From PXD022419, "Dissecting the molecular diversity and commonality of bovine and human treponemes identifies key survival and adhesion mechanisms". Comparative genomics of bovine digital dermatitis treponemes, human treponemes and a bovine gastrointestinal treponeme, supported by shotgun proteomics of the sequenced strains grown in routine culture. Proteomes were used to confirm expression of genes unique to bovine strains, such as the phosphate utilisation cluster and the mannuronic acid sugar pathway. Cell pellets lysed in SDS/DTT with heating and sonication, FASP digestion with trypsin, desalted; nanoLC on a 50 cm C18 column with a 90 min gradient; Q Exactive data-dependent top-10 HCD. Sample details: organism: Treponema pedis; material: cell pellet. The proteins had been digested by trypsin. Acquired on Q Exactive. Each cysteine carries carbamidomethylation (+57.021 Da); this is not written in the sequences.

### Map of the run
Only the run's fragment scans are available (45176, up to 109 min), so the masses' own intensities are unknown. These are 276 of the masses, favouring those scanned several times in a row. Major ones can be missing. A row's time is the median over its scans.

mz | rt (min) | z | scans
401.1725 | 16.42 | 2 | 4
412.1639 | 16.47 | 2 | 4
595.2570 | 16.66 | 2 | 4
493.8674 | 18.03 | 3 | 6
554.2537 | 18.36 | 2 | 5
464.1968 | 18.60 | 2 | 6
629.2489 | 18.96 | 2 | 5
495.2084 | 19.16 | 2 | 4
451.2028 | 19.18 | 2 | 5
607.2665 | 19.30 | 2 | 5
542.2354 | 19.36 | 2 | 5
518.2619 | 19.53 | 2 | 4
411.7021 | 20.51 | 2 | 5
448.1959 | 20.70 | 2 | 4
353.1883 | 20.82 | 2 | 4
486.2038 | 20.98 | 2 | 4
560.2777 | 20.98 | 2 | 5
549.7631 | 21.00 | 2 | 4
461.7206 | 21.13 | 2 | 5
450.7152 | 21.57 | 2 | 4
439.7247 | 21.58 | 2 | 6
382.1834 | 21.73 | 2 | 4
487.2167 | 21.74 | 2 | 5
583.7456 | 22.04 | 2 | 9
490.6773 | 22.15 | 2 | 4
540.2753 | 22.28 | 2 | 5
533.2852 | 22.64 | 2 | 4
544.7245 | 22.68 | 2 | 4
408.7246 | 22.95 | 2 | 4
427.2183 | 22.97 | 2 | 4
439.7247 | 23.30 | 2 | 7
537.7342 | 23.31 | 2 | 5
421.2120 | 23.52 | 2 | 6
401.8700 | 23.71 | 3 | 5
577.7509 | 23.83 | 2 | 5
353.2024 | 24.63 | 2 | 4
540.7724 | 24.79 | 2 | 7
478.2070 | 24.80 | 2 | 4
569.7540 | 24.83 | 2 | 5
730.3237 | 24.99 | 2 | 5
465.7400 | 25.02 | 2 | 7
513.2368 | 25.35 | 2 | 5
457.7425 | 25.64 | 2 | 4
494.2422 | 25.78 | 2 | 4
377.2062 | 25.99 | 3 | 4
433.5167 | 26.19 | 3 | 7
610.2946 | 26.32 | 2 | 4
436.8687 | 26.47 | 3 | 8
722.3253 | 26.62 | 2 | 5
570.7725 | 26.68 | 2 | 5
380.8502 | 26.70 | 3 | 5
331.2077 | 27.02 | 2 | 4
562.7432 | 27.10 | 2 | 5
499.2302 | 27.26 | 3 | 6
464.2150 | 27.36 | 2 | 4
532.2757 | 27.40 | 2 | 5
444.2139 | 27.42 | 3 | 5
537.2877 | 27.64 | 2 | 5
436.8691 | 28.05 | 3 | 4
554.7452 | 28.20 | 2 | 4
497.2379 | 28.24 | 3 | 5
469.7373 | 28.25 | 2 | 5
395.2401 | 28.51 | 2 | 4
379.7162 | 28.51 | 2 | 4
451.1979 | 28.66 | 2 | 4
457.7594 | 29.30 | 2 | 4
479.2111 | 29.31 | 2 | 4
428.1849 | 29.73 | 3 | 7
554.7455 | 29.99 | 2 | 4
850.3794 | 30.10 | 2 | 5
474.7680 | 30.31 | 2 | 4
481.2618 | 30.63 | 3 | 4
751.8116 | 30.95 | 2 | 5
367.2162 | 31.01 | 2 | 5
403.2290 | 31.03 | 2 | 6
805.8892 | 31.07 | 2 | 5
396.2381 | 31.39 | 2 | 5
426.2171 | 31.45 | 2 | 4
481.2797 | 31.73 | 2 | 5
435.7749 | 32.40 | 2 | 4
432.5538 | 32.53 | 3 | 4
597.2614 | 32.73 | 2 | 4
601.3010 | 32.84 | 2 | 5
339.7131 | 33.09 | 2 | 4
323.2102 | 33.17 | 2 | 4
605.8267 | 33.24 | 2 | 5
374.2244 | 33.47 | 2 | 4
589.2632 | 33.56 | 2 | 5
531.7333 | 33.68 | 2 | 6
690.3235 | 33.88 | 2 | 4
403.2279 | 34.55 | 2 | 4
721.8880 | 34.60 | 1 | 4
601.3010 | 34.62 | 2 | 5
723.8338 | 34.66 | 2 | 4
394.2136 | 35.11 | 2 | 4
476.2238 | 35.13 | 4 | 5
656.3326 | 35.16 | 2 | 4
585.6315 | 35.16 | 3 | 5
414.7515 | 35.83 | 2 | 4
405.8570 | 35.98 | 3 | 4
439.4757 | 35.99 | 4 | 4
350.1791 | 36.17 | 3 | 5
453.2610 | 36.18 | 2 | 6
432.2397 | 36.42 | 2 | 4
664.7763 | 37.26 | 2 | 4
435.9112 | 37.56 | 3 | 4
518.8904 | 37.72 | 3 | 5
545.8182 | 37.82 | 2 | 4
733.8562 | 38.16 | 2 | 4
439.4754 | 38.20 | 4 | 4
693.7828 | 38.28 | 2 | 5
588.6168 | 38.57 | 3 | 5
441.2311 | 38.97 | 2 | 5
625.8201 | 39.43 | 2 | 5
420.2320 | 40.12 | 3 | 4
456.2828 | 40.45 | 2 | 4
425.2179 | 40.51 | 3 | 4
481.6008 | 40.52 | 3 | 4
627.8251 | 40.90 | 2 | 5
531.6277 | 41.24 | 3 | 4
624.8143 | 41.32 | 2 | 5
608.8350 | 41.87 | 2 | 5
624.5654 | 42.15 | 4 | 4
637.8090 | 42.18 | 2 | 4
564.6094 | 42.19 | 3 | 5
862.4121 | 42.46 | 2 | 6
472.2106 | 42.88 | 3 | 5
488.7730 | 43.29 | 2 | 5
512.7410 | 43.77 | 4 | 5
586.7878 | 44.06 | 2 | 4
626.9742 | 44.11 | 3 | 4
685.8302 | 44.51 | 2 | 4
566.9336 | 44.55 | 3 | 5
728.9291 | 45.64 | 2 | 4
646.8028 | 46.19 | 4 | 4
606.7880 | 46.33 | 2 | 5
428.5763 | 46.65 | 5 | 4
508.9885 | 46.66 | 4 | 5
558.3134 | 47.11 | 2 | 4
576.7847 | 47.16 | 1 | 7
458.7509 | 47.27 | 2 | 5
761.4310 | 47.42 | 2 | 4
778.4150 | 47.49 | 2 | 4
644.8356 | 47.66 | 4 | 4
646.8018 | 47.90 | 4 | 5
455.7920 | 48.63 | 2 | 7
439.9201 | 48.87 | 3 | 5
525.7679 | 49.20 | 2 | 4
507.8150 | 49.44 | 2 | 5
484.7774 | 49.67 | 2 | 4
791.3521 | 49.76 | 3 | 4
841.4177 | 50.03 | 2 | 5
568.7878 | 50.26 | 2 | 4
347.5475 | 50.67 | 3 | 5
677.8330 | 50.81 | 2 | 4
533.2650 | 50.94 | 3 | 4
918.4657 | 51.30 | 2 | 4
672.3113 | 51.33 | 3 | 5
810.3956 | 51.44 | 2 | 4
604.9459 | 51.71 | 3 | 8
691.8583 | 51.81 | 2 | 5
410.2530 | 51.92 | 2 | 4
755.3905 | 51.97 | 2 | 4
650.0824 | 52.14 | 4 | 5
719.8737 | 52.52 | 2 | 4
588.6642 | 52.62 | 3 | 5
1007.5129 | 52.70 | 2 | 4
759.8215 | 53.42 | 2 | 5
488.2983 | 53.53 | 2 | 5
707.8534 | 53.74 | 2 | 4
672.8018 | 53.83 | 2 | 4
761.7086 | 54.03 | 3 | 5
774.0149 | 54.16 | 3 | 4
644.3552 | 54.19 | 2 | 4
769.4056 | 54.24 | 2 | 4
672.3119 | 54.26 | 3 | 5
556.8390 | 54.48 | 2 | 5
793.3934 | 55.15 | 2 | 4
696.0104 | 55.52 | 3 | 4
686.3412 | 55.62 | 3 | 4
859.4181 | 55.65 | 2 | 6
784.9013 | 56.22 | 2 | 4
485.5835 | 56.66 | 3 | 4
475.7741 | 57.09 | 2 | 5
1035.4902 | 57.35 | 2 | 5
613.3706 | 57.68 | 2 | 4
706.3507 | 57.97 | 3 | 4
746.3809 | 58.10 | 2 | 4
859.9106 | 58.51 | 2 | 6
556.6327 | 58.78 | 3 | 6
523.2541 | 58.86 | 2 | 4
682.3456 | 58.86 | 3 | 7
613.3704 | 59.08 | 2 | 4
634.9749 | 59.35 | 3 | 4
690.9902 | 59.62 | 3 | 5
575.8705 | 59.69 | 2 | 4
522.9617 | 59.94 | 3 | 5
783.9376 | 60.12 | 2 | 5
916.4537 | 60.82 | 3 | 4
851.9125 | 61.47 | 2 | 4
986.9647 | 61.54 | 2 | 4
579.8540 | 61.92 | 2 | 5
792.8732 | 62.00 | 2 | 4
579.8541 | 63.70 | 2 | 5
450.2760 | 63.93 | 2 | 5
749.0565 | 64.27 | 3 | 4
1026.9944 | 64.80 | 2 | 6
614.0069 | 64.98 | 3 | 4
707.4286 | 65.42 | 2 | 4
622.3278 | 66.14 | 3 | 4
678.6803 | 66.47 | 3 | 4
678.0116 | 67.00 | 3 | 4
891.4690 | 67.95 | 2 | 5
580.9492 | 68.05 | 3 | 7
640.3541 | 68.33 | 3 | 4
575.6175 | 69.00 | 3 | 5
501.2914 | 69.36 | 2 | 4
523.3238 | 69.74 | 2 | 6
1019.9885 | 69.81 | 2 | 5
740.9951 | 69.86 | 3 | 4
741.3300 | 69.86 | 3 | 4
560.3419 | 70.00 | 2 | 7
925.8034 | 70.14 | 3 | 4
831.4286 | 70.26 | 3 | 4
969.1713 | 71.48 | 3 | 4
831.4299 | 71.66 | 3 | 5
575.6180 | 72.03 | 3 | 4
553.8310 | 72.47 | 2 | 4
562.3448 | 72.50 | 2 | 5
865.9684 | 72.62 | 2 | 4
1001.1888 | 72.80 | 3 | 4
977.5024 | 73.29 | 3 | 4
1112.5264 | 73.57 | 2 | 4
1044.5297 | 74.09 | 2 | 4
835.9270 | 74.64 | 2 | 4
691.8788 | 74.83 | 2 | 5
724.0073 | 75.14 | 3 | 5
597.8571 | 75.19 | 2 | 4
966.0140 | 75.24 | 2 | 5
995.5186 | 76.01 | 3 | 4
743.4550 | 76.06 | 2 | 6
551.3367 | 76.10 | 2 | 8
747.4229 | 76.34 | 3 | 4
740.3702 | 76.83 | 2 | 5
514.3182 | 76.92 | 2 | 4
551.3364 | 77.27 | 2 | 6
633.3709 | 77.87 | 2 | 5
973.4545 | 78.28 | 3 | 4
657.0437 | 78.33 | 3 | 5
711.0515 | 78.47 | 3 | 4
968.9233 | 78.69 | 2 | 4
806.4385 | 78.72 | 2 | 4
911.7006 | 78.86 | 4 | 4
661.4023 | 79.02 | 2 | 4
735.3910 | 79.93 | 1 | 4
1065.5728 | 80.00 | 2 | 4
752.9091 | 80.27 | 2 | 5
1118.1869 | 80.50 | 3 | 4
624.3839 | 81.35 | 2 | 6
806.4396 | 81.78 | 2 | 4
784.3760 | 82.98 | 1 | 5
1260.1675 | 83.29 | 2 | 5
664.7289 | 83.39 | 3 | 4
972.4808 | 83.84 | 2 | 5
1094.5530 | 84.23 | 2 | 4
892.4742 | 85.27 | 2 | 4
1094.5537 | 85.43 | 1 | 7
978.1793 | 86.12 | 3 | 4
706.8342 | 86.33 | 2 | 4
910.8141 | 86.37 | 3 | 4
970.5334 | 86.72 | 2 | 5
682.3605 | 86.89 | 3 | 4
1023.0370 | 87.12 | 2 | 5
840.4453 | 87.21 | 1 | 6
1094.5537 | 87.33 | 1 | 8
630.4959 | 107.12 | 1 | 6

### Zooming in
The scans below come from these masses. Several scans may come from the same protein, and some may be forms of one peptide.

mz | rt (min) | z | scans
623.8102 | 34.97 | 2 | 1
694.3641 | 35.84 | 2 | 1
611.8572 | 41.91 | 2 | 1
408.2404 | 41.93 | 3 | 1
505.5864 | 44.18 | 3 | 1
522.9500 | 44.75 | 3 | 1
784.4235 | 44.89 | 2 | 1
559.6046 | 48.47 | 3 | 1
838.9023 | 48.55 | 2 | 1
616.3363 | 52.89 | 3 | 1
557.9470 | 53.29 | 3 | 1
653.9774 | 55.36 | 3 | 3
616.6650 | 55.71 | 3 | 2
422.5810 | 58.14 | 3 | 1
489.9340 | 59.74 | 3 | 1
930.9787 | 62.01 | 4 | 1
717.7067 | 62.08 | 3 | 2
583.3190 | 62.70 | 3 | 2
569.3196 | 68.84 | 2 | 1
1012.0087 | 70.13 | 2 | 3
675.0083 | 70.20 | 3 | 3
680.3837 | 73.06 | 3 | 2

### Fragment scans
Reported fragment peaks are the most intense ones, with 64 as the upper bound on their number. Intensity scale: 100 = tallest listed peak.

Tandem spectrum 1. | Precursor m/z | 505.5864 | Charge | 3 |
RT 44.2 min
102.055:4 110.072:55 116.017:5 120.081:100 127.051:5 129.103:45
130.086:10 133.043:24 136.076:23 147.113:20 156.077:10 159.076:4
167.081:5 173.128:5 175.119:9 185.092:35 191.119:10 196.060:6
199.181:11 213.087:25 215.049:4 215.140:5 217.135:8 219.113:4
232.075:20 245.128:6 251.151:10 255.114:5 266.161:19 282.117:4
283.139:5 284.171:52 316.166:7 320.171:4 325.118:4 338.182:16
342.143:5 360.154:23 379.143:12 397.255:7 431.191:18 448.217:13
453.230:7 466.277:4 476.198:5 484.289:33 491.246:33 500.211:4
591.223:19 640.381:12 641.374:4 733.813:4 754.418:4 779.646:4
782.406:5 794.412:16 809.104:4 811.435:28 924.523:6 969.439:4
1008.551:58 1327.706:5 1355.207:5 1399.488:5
Assignments: 120.081 -> imm. F; 110.072 -> imm. H; 284.171 -> y2; 129.103 -> y1-H2O; 185.092 -> a2; 484.289 -> y4; 811.435 -> y8; 213.087 -> b2; 133.043 -> imm. C(cam); 360.154 -> b3; 232.075 -> int. AC; 147.113 -> y1; 591.223 -> b5; 266.161 -> y2-H2O; 431.191 -> b4; 338.182 -> int. SLH; 794.412 -> y8-NH3; 379.143 -> int. FAC; 640.381 -> y6; 251.151 -> int. LH; 191.119 -> int. FA-CO; 130.086 -> y1-NH3; 217.135 -> int. PF-CO; 316.166 -> int. PFA; 397.255 -> y3; 245.128 -> int. PF; 924.523 -> y9; 476.198 -> int. PFAC; 342.143 -> b3-H2O; 754.418 -> y7; 320.171 -> int. SLH-H2O; 466.277 -> y4-H2O; 219.113 -> int. FA
Peptide call: DPFACIGNGVSLHK
Match confidence: 99%

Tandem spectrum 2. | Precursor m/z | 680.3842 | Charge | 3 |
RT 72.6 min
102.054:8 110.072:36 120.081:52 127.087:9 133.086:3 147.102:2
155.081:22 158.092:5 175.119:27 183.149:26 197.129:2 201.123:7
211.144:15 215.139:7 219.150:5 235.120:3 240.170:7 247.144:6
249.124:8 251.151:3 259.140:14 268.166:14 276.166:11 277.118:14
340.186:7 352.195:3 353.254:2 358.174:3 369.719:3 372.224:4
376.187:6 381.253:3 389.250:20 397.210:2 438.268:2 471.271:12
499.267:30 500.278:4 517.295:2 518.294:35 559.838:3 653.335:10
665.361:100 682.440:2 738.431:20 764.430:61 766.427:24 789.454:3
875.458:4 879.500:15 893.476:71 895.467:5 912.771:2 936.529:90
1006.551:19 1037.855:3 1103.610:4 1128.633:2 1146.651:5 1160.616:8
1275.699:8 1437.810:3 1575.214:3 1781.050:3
Assignments: 665.361 -> y5; 936.529 -> b9; 893.476 -> y7; 764.430 -> y6; 120.081 -> imm. F; 110.072 -> imm. H; 518.294 -> y4; 499.267 -> b4; 175.119 -> y1; 183.149 -> int. PL-CO; 766.427 -> b7; 155.081 -> int. PG; 738.431 -> a7; 389.250 -> y3; 1006.551 -> y8; 211.144 -> int. PL; 879.500 -> b8; 268.166 -> int. PGI; 277.118 -> int. FE; 259.140 -> y2-NH3; 471.271 -> a4; 276.166 -> y2; 653.335 -> b6; 127.087 -> int. PG-CO; 1275.699 -> b12; 249.124 -> b2; 1160.616 -> y10; 102.054 -> imm. E; 340.186 -> int. PLE; 215.139 -> int. TI; 247.144 -> int. VF; 376.187 -> int. EVF; 219.150 -> int. VF-CO; 1146.651 -> b11; 158.092 -> y1-NH3; 1103.610 -> y9; 875.458 -> y7-H2O; 372.224 -> y3-NH3; 500.278 -> y4-H2O; 352.195 -> int. TIH; 235.120 -> int. HP; 358.174 -> int. EVF-H2O; 251.151 -> int. IH; 381.253 -> int. PGIL; 517.295 -> b10 2+; 438.268 -> int. PGILG; 197.129 -> int. TI-H2O; 397.210 -> int. GPLE
Peptide call: FTIHPGILGPLEVFEITR
Match confidence: 99%

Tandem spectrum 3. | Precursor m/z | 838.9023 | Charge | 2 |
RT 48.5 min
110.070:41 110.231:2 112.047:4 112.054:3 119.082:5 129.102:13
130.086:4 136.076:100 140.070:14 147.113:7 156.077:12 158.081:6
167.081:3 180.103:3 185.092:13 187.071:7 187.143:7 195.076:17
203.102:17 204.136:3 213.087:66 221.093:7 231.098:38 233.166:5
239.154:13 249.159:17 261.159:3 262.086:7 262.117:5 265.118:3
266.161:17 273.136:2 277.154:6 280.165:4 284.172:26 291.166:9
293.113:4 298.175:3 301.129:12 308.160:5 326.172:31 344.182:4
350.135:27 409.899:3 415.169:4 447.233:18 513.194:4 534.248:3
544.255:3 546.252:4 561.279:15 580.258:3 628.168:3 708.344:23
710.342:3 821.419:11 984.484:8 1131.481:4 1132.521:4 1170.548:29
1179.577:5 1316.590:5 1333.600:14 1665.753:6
Assignments: 136.076 -> imm. Y; 213.087 -> b2-H2O; 110.070 -> imm. H; 231.098 -> b2; 326.172 -> b3-H2O; 1170.548 -> y9; 350.135 -> int. YGE; 284.172 -> y2; 708.344 -> y5; 447.233 -> y3; 203.102 -> a2; 249.159 -> int. IY-CO; 266.161 -> y2-H2O; 561.279 -> y4; 1333.600 -> y10; 129.102 -> y1-H2O; 301.129 -> int. YH; 821.419 -> y6; 984.484 -> y7; 187.071 -> int. GE; 221.093 -> int. YG; 147.113 -> y1; 277.154 -> int. IY; 262.117 -> int. FN; 1316.590 -> y10-NH3; 233.166 -> int. IF-CO; 415.169 -> int. NYH; 293.113 -> int. EY; 130.086 -> y1-NH3; 513.194 -> int. YGEY; 546.252 -> b5-H2O; 344.182 -> b3; 544.255 -> y4-NH3; 265.118 -> int. EY-CO; 261.159 -> int. IF
Peptide call: ETIYGEYIFNYHK
Match confidence: 99%

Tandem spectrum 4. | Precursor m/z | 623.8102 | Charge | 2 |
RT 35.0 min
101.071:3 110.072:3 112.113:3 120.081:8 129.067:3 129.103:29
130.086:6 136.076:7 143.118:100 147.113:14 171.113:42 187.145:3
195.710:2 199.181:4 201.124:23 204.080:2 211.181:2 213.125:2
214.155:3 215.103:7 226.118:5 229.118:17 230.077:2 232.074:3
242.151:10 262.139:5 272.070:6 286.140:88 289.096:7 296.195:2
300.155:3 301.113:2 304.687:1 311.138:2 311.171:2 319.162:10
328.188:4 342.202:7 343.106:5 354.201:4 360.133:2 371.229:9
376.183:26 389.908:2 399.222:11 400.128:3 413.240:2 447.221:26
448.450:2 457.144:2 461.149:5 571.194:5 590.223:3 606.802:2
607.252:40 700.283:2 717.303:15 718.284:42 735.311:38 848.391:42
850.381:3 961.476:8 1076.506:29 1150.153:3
Assignments: 143.118 -> a2; 286.140 -> b3; 848.391 -> y8; 171.113 -> b2; 718.284 -> y7-NH3; 607.252 -> y6; 735.311 -> y7; 1076.506 -> y10; 129.103 -> y1-H2O; 376.183 -> y4; 447.221 -> y5; 201.124 -> int. DL-CO; 229.118 -> int. DL; 717.303 -> y7-H2O; 147.113 -> y1; 399.222 -> b4; 242.151 -> int. IQ; 319.162 -> y3; 371.229 -> a4; 961.476 -> y9; 215.103 -> int. VD; 289.096 -> int. QC; 342.202 -> int. DLI; 130.086 -> y1-NH3; 262.139 -> y2; 328.188 -> int. VDL; 214.155 -> int. IQ-CO; 101.071 -> imm. Q; 232.074 -> int. CA; 590.223 -> y6-NH3; 129.067 -> int. AG; 204.080 -> int. CA-CO; 230.077 -> int. GGD; 360.133 -> int. QCA; 301.113 -> int. AGGD
Peptide call: AVDLIQCAGGDK
Match confidence: 99%

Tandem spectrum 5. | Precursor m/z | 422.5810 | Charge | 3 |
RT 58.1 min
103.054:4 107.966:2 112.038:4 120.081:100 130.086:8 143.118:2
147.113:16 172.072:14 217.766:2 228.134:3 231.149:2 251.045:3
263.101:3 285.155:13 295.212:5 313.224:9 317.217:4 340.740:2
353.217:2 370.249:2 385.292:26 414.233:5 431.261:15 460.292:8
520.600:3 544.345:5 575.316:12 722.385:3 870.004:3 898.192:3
Assignments: 120.081 -> imm. F; 147.113 -> y1; 431.261 -> y4; 172.072 -> int. NG; 285.155 -> int. LNG; 575.316 -> b5; 313.224 -> b3; 130.086 -> y1-NH3; 460.292 -> b4; 544.345 -> y5; 295.212 -> b3-H2O; 414.233 -> y4-NH3; 317.217 -> y3; 263.101 -> int. FD; 722.385 -> b6; 228.134 -> int. LN
Peptide call: KALFDFLNGIK
Match confidence: 99%

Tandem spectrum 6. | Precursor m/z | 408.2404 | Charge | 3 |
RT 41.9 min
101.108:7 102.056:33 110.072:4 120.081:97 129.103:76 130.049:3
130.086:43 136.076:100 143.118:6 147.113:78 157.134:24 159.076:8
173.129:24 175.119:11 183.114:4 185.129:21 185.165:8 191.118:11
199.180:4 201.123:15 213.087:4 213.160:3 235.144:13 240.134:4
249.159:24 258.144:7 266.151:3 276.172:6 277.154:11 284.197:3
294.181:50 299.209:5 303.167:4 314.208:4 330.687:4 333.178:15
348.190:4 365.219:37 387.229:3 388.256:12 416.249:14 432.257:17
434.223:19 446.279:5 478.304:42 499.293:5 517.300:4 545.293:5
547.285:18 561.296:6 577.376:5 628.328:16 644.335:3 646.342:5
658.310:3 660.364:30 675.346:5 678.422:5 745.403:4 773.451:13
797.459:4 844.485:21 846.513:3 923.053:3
Assignments: 120.081 -> imm. F; 147.113 -> y1; 129.103 -> y1-H2O; 294.181 -> y2; 130.086 -> y1-NH3; 478.304 -> y4; 365.219 -> y3; 102.056 -> imm. E; 157.134 -> int. LA-CO; 173.129 -> int. SI-CO; 185.129 -> int. LA; 628.328 -> b6-H2O; 201.123 -> int. SI; 416.249 -> b4; 388.256 -> a4; 277.154 -> y2-NH3; 185.165 -> int. VL-CO; 101.108 -> a1; 276.172 -> y2-H2O; 577.376 -> y5; 678.422 -> y6; 646.342 -> b6; 545.293 -> b5; 303.167 -> b3; 314.208 -> int. TVL; 517.300 -> a5; 348.190 -> y3-NH3; 745.403 -> b7; 183.114 -> y3 2+; 213.160 -> int. VL; 284.197 -> int. VLA
Peptide call: KSSIETVLAFK
Match confidence: 99%
Further peaks fit a co-eluting peptide: VYLAILDKER/3 at m/z 407.24, with 175.119 -> y1; 432.257 -> y3; 547.285 -> y4; 660.364 -> y5; 773.451 -> y6; 844.485 -> y7

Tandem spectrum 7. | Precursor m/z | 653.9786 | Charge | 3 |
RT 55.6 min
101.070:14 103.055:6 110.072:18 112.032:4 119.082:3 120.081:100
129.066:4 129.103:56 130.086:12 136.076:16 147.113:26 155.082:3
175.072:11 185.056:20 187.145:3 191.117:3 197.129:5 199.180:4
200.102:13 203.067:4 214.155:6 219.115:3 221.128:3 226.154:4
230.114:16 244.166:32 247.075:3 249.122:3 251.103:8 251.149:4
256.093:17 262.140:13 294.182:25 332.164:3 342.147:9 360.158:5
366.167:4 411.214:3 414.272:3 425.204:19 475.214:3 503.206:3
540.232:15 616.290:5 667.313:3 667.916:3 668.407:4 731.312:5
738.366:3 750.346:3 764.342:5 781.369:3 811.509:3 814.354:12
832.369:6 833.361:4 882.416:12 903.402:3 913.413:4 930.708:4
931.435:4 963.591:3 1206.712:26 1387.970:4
Assignments: 120.081 -> imm. F; 129.103 -> y1-H2O; 147.113 -> y1; 425.204 -> y3; 110.072 -> imm. H; 230.114 -> int. TQ; 136.076 -> imm. Y; 540.232 -> y4; 101.070 -> imm. Q; 262.140 -> y2; 882.416 -> y7; 814.354 -> b7-H2O; 130.086 -> y1-NH3; 832.369 -> b7; 616.290 -> b5; 764.342 -> y6-NH3; 731.312 -> b6; 913.413 -> b8-H2O; 931.435 -> b8; 251.149 -> int. HL; 366.167 -> b6 2+; 191.117 -> a2; 221.128 -> int. FT-CO; 475.214 -> a4; 249.122 -> int. FT; 781.369 -> y6; 219.115 -> b2; 503.206 -> b4
Peptide call: AFM[+15.9949]HLDTVFTQIDYDK
Match confidence: 99%

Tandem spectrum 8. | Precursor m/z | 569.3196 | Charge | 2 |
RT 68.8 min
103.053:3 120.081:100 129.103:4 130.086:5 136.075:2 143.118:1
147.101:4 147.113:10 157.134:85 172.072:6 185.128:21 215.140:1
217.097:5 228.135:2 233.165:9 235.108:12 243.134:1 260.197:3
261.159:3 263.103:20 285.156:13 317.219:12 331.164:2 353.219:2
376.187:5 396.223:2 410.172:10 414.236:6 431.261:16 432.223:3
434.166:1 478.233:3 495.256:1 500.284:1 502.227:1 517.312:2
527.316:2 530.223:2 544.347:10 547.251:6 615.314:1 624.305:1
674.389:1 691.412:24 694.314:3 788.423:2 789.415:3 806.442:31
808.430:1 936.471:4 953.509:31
Relative to scan 5, the neutral mass is about 128.10 Da lighter. Shared peaks include scan 5's y1, y3, y4 and y5. Moved by the same mass: that scan's b3 to 185.128 (b2 here).
Assignments: 120.081 -> imm. F; 157.134 -> a2; 806.442 -> y7; 953.509 -> y8; 691.412 -> y6; 185.128 -> b2; 263.103 -> int. FD; 431.261 -> y4; 285.156 -> int. LNG; 235.108 -> int. FD-CO; 317.219 -> y3; 544.347 -> y5; 147.113 -> y1; 410.172 -> int. FDF; 233.165 -> int. LF-CO; 414.236 -> y4-NH3; 172.072 -> int. NG; 376.187 -> int. LFD; 130.086 -> y1-NH3; 129.103 -> y1-H2O; 260.197 -> y2; 261.159 -> int. LF; 432.223 -> int. FLNG; 789.415 -> y7-NH3; 228.135 -> int. LN; 527.316 -> y5-NH3; 788.423 -> y7-H2O; 674.389 -> y6-NH3
Peptide call: ALFDFLNGIK
Match confidence: 99%

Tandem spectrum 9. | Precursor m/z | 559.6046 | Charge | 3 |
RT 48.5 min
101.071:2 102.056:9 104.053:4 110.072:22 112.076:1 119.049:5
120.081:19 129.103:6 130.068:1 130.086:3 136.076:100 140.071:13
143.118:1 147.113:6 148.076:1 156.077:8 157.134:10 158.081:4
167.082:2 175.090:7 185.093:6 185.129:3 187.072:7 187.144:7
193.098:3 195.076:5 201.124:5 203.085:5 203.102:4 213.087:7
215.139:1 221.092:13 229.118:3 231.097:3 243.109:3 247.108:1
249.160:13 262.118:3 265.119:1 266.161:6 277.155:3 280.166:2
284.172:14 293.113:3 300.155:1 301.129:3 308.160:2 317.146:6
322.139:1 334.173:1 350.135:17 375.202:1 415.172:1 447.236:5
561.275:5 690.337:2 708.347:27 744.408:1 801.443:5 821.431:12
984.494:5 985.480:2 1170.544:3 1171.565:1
The same neutral mass as scan 3, at another charge and at about the same time. The peaks in common include scan 3's b2, y1, y2, y3, y4, y5, y6 and y7.
Assignments: 136.076 -> imm. Y; 708.347 -> y5; 110.072 -> imm. H; 120.081 -> imm. F; 350.135 -> int. YGE; 284.172 -> y2; 249.160 -> int. IY-CO; 221.092 -> int. YG; 821.431 -> y6; 102.056 -> a1; 187.072 -> int. GE; 187.144 -> int. TI-CO; 213.087 -> b2-H2O; 129.103 -> y1-H2O; 147.113 -> y1; 266.161 -> y2-H2O; 447.236 -> y3; 984.494 -> y7; 561.275 -> y4; 203.102 -> a2; 130.086 -> y1-NH3; 262.118 -> int. FN; 277.155 -> int. IY; 301.129 -> int. YH; 231.097 -> b2; 293.113 -> int. EY; 193.098 -> int. YG-CO; 215.139 -> int. TI; 375.202 -> int. IFN; 265.119 -> int. EY-CO; 415.172 -> int. NYH
Peptide call: ETIYGEYIFNYHK
Match confidence: 99%

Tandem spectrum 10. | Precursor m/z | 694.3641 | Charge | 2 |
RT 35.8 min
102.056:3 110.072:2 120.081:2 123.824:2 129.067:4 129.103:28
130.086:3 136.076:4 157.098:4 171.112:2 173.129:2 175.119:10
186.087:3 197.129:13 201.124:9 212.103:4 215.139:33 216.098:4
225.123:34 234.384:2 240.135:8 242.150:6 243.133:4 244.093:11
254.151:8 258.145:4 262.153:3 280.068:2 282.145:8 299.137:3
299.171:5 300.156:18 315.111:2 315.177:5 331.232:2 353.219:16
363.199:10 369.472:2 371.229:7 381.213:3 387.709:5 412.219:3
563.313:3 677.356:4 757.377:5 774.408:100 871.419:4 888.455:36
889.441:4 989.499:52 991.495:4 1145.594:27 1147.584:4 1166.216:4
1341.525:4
Assignments: 774.408 -> y7; 989.499 -> y9; 888.455 -> y8; 225.123 -> b2-H2O; 215.139 -> a2; 129.103 -> int. GV-CO; 1145.594 -> y11; 300.156 -> b3; 363.199 -> y3; 175.119 -> y1; 201.124 -> int. VT; 282.145 -> b3-H2O; 240.135 -> int. GVT-H2O; 371.229 -> int. LGVT; 757.377 -> y7-NH3; 387.709 -> y7 2+; 258.145 -> int. GVT; 216.098 -> int. TN; 871.419 -> y8-NH3; 157.098 -> int. GV; 212.103 -> int. NP; 677.356 -> y6; 243.133 -> b2; 563.313 -> y5; 381.213 -> b4-H2O; 299.137 -> int. PNS; 262.153 -> y2; 412.219 -> int. VTNP; 102.056 -> a1; 173.129 -> int. VT-CO; 171.112 -> int. LG
Peptide call: ELGVTNPNSLTSR
Match confidence: 99%

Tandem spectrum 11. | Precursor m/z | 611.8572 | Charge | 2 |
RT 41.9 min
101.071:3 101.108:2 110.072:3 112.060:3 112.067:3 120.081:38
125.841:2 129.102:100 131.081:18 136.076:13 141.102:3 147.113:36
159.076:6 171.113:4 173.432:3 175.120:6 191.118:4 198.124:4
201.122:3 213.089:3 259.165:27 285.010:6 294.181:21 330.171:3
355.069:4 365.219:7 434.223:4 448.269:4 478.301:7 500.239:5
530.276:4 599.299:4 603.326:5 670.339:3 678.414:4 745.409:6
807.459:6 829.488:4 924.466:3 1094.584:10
Same neutral mass as scan 6, in a different charge state and at about the same time. Shared peaks include scan 6's b7, y1, y2, y3, y4 and y6.
Assignments: 129.102 -> y1-H2O; 120.081 -> imm. F; 147.113 -> y1; 294.181 -> y2; 365.219 -> y3; 478.301 -> y4; 807.459 -> y7; 745.409 -> b7; 678.414 -> y6; 198.124 -> b2-H2O; 101.108 -> a1
Peptide call: KSSIETVLAFK
Match confidence: 99%

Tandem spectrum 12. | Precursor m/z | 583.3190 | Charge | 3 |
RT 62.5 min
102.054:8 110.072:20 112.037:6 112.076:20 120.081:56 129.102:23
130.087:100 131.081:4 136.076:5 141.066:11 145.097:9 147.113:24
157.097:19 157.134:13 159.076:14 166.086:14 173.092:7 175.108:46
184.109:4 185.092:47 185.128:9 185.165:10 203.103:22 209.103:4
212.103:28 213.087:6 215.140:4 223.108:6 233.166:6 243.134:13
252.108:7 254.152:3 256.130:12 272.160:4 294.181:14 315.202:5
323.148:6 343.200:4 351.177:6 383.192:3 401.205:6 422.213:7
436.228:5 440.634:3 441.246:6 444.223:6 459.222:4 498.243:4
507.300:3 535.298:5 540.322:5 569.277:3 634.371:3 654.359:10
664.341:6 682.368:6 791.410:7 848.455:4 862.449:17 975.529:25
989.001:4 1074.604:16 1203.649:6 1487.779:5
Assignments: 130.087 -> y1-NH3; 120.081 -> imm. F; 185.092 -> b2-H2O; 175.108 -> a2; 975.529 -> y8; 147.113 -> y1; 129.102 -> y1-H2O; 203.103 -> b2; 110.072 -> imm. H; 862.449 -> y7; 1074.604 -> y9; 159.076 -> int. AS; 294.181 -> y2; 157.134 -> int. AI-CO; 243.134 -> int. IE; 256.130 -> b3-H2O; 141.066 -> int. AS-H2O; 654.359 -> y5; 185.128 -> int. AI; 145.097 -> int. TA-CO; 102.054 -> imm. E; 791.410 -> y6; 252.108 -> int. HN; 173.092 -> int. TA; 422.213 -> int. AHNV; 1203.649 -> y10; 351.177 -> int. HNV; 323.148 -> int. AHN; 441.246 -> y3; 436.228 -> int. LAHN; 540.322 -> y4; 215.140 -> int. IE-CO; 272.160 -> int. SAI; 131.081 -> int. AS-CO; 209.103 -> int. AH; 498.243 -> int. HNVF
Peptide call: TTASAIEVLAHNVFFK
Match confidence: 99%

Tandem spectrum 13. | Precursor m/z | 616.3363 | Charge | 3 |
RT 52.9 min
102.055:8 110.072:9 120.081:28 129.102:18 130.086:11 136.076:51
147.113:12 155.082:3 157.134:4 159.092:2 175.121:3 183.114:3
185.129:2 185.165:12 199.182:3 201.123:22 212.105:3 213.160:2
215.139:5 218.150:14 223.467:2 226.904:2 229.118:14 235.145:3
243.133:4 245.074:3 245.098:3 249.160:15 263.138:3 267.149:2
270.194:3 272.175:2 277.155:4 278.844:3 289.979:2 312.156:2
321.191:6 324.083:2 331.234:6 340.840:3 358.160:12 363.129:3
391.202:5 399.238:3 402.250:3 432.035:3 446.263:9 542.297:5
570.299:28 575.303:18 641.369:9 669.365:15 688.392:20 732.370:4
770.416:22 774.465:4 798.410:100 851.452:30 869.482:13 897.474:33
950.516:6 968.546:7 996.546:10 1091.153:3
Assignments: 798.410 -> b7; 136.076 -> imm. Y; 897.474 -> b8; 851.452 -> y7; 570.299 -> b5; 770.416 -> a7; 201.123 -> y2-NH3; 688.392 -> y6; 129.102 -> y1-H2O; 575.303 -> y5; 669.365 -> b6; 249.160 -> int. YL-CO; 218.150 -> y2; 229.118 -> int. VE; 869.482 -> a8; 147.113 -> y1; 358.160 -> int. LED; 130.086 -> y1-NH3; 996.546 -> b9; 446.263 -> y4; 641.369 -> a6; 102.055 -> imm. E; 968.546 -> a9; 331.234 -> y3; 950.516 -> y8; 215.139 -> int. LE-CO; 243.133 -> int. LE; 277.155 -> int. YL; 157.134 -> int. LA-CO; 263.138 -> int. VY; 399.238 -> b3; 235.145 -> int. VY-CO; 270.194 -> b2; 185.129 -> int. LA
Peptide call: LRENGVEVVYLEDLAK
Match confidence: 99%

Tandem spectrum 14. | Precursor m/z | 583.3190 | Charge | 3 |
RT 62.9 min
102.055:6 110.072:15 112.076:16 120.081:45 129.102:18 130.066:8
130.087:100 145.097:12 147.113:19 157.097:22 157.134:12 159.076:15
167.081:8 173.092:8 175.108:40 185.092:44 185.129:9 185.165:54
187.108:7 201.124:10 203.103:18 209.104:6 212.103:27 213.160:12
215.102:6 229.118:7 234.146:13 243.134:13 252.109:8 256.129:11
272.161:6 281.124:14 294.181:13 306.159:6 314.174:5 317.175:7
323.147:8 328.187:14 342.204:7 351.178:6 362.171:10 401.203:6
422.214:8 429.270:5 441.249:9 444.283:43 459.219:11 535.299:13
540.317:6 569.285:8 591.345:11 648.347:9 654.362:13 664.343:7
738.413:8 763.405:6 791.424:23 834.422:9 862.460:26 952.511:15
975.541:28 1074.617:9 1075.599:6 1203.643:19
Same precursor as scan 12 and at about the same time. Shared peaks include that scan's y3, y4, y5, y6, y7, y8, y9 and y10.
Assignments: 130.087 -> y1-NH3; 185.165 -> int. VL-CO; 120.081 -> imm. F; 185.092 -> b2-H2O; 175.108 -> a2; 975.541 -> y8; 862.460 -> y7; 791.424 -> y6; 1203.643 -> y10; 147.113 -> y1; 129.102 -> y1-H2O; 203.103 -> b2; 110.072 -> imm. H; 159.076 -> int. AS; 654.362 -> y5; 294.181 -> y2; 243.134 -> int. IE; 213.160 -> int. VL; 157.134 -> int. AI-CO; 145.097 -> int. TA-CO; 256.129 -> b3-H2O; 201.124 -> int. EV-CO; 1074.617 -> y9; 441.249 -> y3; 185.129 -> int. AI; 252.109 -> int. HN; 422.214 -> int. AHNV; 173.092 -> int. TA; 323.147 -> int. AHN; 229.118 -> int. EV; 342.204 -> int. IEV; 401.203 -> int. SAIE; 351.178 -> int. HNV; 272.161 -> int. SAI; 209.104 -> int. AH; 540.317 -> y4; 102.055 -> imm. E; 314.174 -> int. AIE
Peptide call: TTASAIEVLAHNVFFK
Match confidence: 99%

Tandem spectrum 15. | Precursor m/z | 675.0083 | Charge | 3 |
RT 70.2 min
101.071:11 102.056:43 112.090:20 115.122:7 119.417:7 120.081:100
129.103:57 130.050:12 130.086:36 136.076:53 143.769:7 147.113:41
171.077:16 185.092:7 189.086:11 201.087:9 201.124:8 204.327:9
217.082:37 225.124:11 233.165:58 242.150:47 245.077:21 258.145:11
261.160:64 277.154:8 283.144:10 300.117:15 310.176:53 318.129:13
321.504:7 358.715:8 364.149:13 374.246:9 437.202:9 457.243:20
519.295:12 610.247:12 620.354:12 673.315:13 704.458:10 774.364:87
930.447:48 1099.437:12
Assignments: 120.081 -> imm. F; 774.364 -> y6; 261.160 -> b2; 233.165 -> a2; 129.103 -> y1-H2O; 136.076 -> imm. Y; 310.176 -> y2; 930.447 -> y8; 242.150 -> int. LQ; 102.056 -> imm. E; 147.113 -> y1; 217.082 -> int. SE; 130.086 -> y1-NH3; 245.077 -> int. DE; 457.243 -> y3; 171.077 -> int. TS-H2O; 300.117 -> int. TSE-H2O; 364.149 -> int. SEF; 673.315 -> y5; 318.129 -> int. TSE; 258.145 -> int. GVT; 101.071 -> imm. Q; 189.086 -> int. TS; 201.087 -> int. EA; 374.246 -> b3; 201.124 -> int. VT; 277.154 -> int. YI
Peptide call: FLLQYIDEAGVTSEFYK
Match confidence: 99%

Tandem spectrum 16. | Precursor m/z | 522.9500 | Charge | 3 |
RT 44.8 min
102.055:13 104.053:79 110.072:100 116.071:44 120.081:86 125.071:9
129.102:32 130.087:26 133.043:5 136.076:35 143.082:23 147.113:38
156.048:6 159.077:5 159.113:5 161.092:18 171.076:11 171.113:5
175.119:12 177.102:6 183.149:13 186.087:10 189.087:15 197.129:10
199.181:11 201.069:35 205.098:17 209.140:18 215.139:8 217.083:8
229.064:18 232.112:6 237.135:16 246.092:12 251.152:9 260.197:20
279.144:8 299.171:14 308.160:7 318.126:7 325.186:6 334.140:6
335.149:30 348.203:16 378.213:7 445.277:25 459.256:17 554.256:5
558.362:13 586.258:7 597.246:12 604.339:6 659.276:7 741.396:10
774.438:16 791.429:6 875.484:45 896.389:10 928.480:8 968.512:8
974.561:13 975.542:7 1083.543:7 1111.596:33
Assignments: 110.072 -> imm. H; 104.053 -> imm. M; 875.484 -> y8; 147.113 -> y1; 129.102 -> y1-H2O; 130.087 -> y1-NH3; 445.277 -> y4; 260.197 -> y2; 229.064 -> b2-NH3; 774.438 -> y7; 348.203 -> int. PIH; 299.171 -> int. IGQ; 558.362 -> y5; 102.055 -> imm. E; 974.561 -> y9; 246.092 -> b2; 604.339 -> y11-NH3 2+; 325.186 -> int. NPI
Peptide call: MNPIHVTSEIGQLK
Match confidence: 99%

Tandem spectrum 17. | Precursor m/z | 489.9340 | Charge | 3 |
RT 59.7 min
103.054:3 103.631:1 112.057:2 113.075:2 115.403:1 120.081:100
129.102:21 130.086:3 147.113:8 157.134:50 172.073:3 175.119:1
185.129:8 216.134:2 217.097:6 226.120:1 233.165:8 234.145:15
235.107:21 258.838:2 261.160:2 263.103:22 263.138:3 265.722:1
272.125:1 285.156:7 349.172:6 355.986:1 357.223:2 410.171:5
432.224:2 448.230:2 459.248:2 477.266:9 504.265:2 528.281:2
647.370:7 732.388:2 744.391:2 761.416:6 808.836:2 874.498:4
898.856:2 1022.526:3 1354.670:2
Compared with scan 8, this peptide measures about 330.16 Da heavier. Recurring here: that scan's b2 and y1. Shifted by that mass: scan 8's y3 to 647.370 (y6 here), y4 to 761.416 (y7 here), y5 to 874.498 (y8 here).
Assignments: 120.081 -> imm. F; 157.134 -> a2; 263.103 -> int. FD; 129.102 -> y1-H2O; 235.107 -> int. FD-CO; 234.145 -> y2; 477.266 -> y4; 233.165 -> int. LF-CO; 147.113 -> y1; 185.129 -> b2; 647.370 -> y6; 285.156 -> int. LNG; 349.172 -> y3; 761.416 -> y7; 410.171 -> int. FDF; 874.498 -> y8; 130.086 -> y1-NH3; 172.073 -> int. NG; 744.391 -> y7-NH3; 216.134 -> y2-H2O; 261.160 -> int. LF; 432.224 -> int. FLNG
Peptide call: ALFDFLNGIKDSK
Match confidence: 99%

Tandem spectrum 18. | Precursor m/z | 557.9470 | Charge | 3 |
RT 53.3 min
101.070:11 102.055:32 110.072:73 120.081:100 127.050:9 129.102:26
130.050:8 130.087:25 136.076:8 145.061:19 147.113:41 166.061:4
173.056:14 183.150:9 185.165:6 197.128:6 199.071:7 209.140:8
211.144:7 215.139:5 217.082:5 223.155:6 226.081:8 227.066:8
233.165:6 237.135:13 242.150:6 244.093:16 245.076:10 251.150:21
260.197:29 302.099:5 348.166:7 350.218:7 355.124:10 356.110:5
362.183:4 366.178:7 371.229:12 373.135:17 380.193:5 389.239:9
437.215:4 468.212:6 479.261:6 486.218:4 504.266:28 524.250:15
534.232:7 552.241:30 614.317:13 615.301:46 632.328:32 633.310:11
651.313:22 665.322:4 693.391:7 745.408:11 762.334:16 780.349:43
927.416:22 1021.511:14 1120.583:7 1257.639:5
Assignments: 120.081 -> imm. F; 110.072 -> imm. H; 615.301 -> y5-NH3; 780.349 -> b7; 147.113 -> y1; 102.055 -> imm. E; 632.328 -> y5; 552.241 -> b5; 260.197 -> y2; 504.266 -> y4; 129.102 -> y1-H2O; 130.087 -> y1-NH3; 927.416 -> b8; 651.313 -> b6; 251.150 -> int. LH; 145.061 -> a2; 373.135 -> int. QDE; 762.334 -> b7-H2O; 244.093 -> int. QD; 1021.511 -> y8; 173.056 -> b2; 237.135 -> int. HV; 614.317 -> y5-H2O; 371.229 -> y3-H2O; 745.408 -> y6; 101.070 -> imm. Q; 633.310 -> b6-H2O; 355.124 -> int. QDE-H2O; 245.076 -> int. DE; 389.239 -> y3; 227.066 -> int. DE-H2O; 209.140 -> int. HV-CO; 350.218 -> int. LHV; 348.166 -> int. HVE-H2O; 1120.583 -> y9; 534.232 -> b5-H2O; 366.178 -> int. HVE; 223.155 -> int. LH-CO; 479.261 -> int. ELHV; 242.150 -> int. IQ; 380.193 -> int. ELH; 302.099 -> b3; 217.082 -> int. DE-CO; 1257.639 -> y10; 362.183 -> int. ELH-H2O; 437.215 -> int. GELH; 486.218 -> int. IQDE
Peptide call: DGELHVEFIQDELK
Match confidence: 99%

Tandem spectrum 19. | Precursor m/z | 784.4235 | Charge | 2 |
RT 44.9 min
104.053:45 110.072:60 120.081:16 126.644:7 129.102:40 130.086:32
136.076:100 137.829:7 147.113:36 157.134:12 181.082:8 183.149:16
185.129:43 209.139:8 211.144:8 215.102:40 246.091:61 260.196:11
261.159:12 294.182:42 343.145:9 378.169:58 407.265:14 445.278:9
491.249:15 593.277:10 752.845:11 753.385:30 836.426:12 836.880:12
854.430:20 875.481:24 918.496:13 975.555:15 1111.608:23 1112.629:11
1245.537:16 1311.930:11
Assignments: 246.091 -> b2; 110.072 -> imm. H; 104.053 -> imm. M; 129.102 -> y1-H2O; 147.113 -> y1; 130.086 -> y1-NH3; 875.481 -> y8; 1111.608 -> y10; 260.196 -> y2; 593.277 -> b5; 445.278 -> y4; 343.145 -> b3
Peptide call: MNPIHVTSEIGQLK picked at isotope +1
Match confidence: 99%

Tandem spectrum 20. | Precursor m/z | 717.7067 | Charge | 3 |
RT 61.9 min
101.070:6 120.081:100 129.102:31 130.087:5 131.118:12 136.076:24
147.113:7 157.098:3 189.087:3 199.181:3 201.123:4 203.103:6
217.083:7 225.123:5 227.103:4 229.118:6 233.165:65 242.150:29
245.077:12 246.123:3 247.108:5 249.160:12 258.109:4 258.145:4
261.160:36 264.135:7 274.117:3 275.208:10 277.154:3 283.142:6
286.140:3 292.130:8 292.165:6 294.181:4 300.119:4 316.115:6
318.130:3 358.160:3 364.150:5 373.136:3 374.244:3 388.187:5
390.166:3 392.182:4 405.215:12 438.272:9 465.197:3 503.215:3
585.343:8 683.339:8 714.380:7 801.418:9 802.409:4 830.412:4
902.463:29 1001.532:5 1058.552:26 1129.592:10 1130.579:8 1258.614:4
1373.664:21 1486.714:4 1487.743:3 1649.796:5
Compared with scan 15, the neutral mass is about 128.10 Da heavier. The peaks in common include scan 15's b2, b3 and y1. Shifted by that mass: that scan's y2 to 438.272 (y3 here), y3 to 585.343 (y4 here), y5 to 801.418 (y6 here), y6 to 902.463 (y7 here), y8 to 1058.552 (y9 here).
Assignments: 120.081 -> imm. F; 233.165 -> a2; 261.160 -> b2; 129.102 -> y1-H2O; 242.150 -> int. LQ; 902.463 -> y7; 1058.552 -> y9; 136.076 -> imm. Y; 1373.664 -> y12; 245.077 -> int. DE; 249.160 -> int. YI-CO; 405.215 -> int. LQY; 275.208 -> y2; 1129.592 -> y10; 438.272 -> y3; 801.418 -> y6; 585.343 -> y4; 292.130 -> int. QY; 714.380 -> y5; 264.135 -> int. QY-CO; 147.113 -> y1; 217.083 -> int. SE; 316.115 -> int. DEA; 292.165 -> int. YK; 101.070 -> imm. Q; 229.118 -> int. ID; 1649.796 -> y14; 364.150 -> int. SEF; 130.087 -> y1-NH3; 1001.532 -> y8; 392.182 -> int. YID; 300.119 -> int. TSE-H2O; 201.123 -> int. VT; 258.145 -> int. GVT; 258.109 -> int. EAG; 277.154 -> int. YI; 373.136 -> int. DEAG; 189.087 -> int. TS; 465.197 -> int. TSEF; 157.098 -> int. GV; 358.160 -> int. IDE; 374.244 -> b3; 318.130 -> int. TSE
Peptide call: FLLQYIDEAGVTSEFYKK
Match confidence: 99%

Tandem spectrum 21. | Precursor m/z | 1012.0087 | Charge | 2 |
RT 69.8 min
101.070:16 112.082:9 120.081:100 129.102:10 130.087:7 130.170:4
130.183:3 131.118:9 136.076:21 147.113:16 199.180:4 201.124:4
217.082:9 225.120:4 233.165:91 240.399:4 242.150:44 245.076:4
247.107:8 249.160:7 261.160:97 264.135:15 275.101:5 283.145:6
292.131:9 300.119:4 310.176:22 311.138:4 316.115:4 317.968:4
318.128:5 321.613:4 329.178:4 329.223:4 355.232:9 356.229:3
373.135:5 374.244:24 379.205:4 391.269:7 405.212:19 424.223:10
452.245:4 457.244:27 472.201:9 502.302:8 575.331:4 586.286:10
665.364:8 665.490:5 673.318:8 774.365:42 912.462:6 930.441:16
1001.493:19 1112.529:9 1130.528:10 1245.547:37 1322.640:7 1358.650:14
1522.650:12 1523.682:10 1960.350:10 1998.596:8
Same neutral mass as scan 15, in a different charge state and at about the same time. The peaks in common include scan 15's b2, b3, y1, y2, y3, y5 and y6.
Assignments: 120.081 -> imm. F; 261.160 -> b2; 233.165 -> a2; 242.150 -> int. LQ; 774.365 -> y6; 457.244 -> y3; 374.244 -> b3; 310.176 -> y2; 136.076 -> imm. Y; 405.212 -> int. LQY; 1001.493 -> y9; 101.070 -> imm. Q; 147.113 -> y1; 264.135 -> int. QY-CO; 1358.650 -> y12; 1130.528 -> y10; 586.286 -> y4; 129.102 -> y1-H2O; 217.082 -> int. SE; 1112.529 -> y10-H2O; 355.232 -> int. LLQ; 292.131 -> int. QY; 502.302 -> b4; 673.318 -> y5; 665.364 -> b5; 130.087 -> y1-NH3; 283.145 -> int. FY-CO; 373.135 -> int. DEAG; 318.128 -> int. TSE; 316.115 -> int. DEA; 311.138 -> int. FY; 300.119 -> int. TSE-H2O; 245.076 -> int. DE; 201.124 -> int. VT; 356.229 -> b3-H2O
Peptide call: FLLQYIDEAGVTSEFYK
Match confidence: 99%

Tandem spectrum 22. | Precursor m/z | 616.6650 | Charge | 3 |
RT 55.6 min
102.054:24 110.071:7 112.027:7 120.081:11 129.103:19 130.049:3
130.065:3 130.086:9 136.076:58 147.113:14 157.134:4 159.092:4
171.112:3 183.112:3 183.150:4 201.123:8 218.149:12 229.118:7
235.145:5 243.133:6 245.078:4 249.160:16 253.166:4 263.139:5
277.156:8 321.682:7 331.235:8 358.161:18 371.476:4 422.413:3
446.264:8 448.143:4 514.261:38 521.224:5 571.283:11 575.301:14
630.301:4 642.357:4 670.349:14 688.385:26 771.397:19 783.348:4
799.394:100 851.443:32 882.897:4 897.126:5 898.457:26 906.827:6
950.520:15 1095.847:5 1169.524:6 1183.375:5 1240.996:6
Compared with scan 13, this peptide measures about 0.99 Da heavier. The peaks in common include that scan's y1, y2, y3, y4, y5, y6, y7 and y8. Shifted by that mass: scan 13's b5 to 571.283, b6 to 670.349, b7 to 799.394, b8 to 898.457.
Assignments: 799.394 -> b7; 136.076 -> imm. Y; 514.261 -> b4; 851.443 -> y7; 688.385 -> y6; 898.457 -> b8; 102.054 -> imm. E; 771.397 -> a7; 129.103 -> y1-H2O; 358.161 -> int. LED; 249.160 -> int. YL-CO; 950.520 -> y8; 575.301 -> y5; 670.349 -> b6; 147.113 -> y1; 218.149 -> y2; 571.283 -> b5; 130.086 -> y1-NH3; 446.264 -> y4; 277.156 -> int. YL; 331.235 -> y3; 201.123 -> y2-NH3; 229.118 -> int. VE; 243.133 -> int. LE; 521.224 -> int. YLED; 263.139 -> int. VY; 235.145 -> int. VY-CO; 245.078 -> int. EN[+0.9840]; 642.357 -> a6; 253.166 -> b2-NH3
Peptide call: LREN[+0.9840]GVEVVYLEDLAK
Match confidence: 98%

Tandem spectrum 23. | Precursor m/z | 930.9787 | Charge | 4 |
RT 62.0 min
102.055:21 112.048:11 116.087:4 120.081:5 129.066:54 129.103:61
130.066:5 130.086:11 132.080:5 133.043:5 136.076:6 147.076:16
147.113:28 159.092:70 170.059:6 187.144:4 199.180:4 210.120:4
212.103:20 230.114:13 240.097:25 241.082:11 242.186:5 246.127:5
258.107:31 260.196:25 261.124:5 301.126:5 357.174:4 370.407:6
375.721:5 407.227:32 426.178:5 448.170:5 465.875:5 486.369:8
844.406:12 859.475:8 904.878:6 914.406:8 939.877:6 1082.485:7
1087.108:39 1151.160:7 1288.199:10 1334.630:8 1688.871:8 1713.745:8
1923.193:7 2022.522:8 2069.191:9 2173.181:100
Assignments: 2173.181 -> y19; 159.092 -> imm. W; 129.103 -> y1-H2O; 1087.108 -> y19 2+; 258.107 -> b2; 147.113 -> y1; 260.196 -> y2; 240.097 -> b2-H2O; 102.055 -> a1; 230.114 -> a2; 241.082 -> b2-NH3; 130.086 -> y1-NH3; 486.369 -> y4; 1688.871 -> y14-NH3; 136.076 -> imm. Y; 133.043 -> imm. C(cam); 242.186 -> y2-H2O; 301.126 -> int. WN; 426.178 -> b3-H2O; 187.144 -> y3 2+; 357.174 -> int. NEL
Peptide call: EQWNDGSNTLCIKPGTVIVYDRNDITNELLLK picked at isotope +2
Match confidence: 60%

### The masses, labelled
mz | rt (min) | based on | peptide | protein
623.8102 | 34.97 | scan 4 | AVDLIQCAGGDK | arcA
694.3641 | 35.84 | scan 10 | ELGVTNPNSLTSR | arcA
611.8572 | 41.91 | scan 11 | KSSIETVLAFK | arcA
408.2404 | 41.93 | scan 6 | KSSIETVLAFK | arcA
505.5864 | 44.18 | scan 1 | DPFACIGNGVSLHK | arcA
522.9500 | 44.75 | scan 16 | MNPIHVTSEIGQLK | arcA
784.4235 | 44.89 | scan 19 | MNPIHVTSEIGQLK picked at isotope +1 | arcA
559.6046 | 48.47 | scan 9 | ETIYGEYIFNYHK | arcA
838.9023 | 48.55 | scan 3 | ETIYGEYIFNYHK | arcA
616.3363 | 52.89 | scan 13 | LRENGVEVVYLEDLAK | arcA
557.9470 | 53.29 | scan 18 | DGELHVEFIQDELK | arcA
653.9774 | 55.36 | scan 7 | AFM[+15.9949]HLDTVFTQIDYDK | arcA
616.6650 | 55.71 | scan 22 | LREN[+0.9840]GVEVVYLEDLAK | arcA
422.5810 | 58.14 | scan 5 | KALFDFLNGIK | arcA
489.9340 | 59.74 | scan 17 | ALFDFLNGIKDSK | arcA
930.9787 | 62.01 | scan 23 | EQWNDGSNTLCIKPGTVIVYDRNDITNELLLK picked at isotope +2 (uncertain) | arcA, if the peptide is right
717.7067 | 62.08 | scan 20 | FLLQYIDEAGVTSEFYKK | arcA
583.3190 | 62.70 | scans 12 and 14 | TTASAIEVLAHNVFFK | arcA
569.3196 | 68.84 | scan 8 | ALFDFLNGIK | arcA
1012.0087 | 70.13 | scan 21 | FLLQYIDEAGVTSEFYK | arcA
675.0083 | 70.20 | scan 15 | FLLQYIDEAGVTSEFYK | arcA
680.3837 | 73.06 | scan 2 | FTIHPGILGPLEVFEITR | arcA

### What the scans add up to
- Scans 1, 2, 3, 4, 5, 6, 7, 8, 9, 10, 11, 12, 13, 14, 15, 16, 17, 18, 19, 20, 21 and 22: 16 peptides of Arginine deiminase (arcA, S6A2A1, Treponema pedis). These scans cover residues 1-14, 58-73, 86-116, 130-142, 162-175, 184-196, 235-250, 252-262, 268-301, 305-318 and 329-340 of its 409 residues. Scan 23 may belong here too.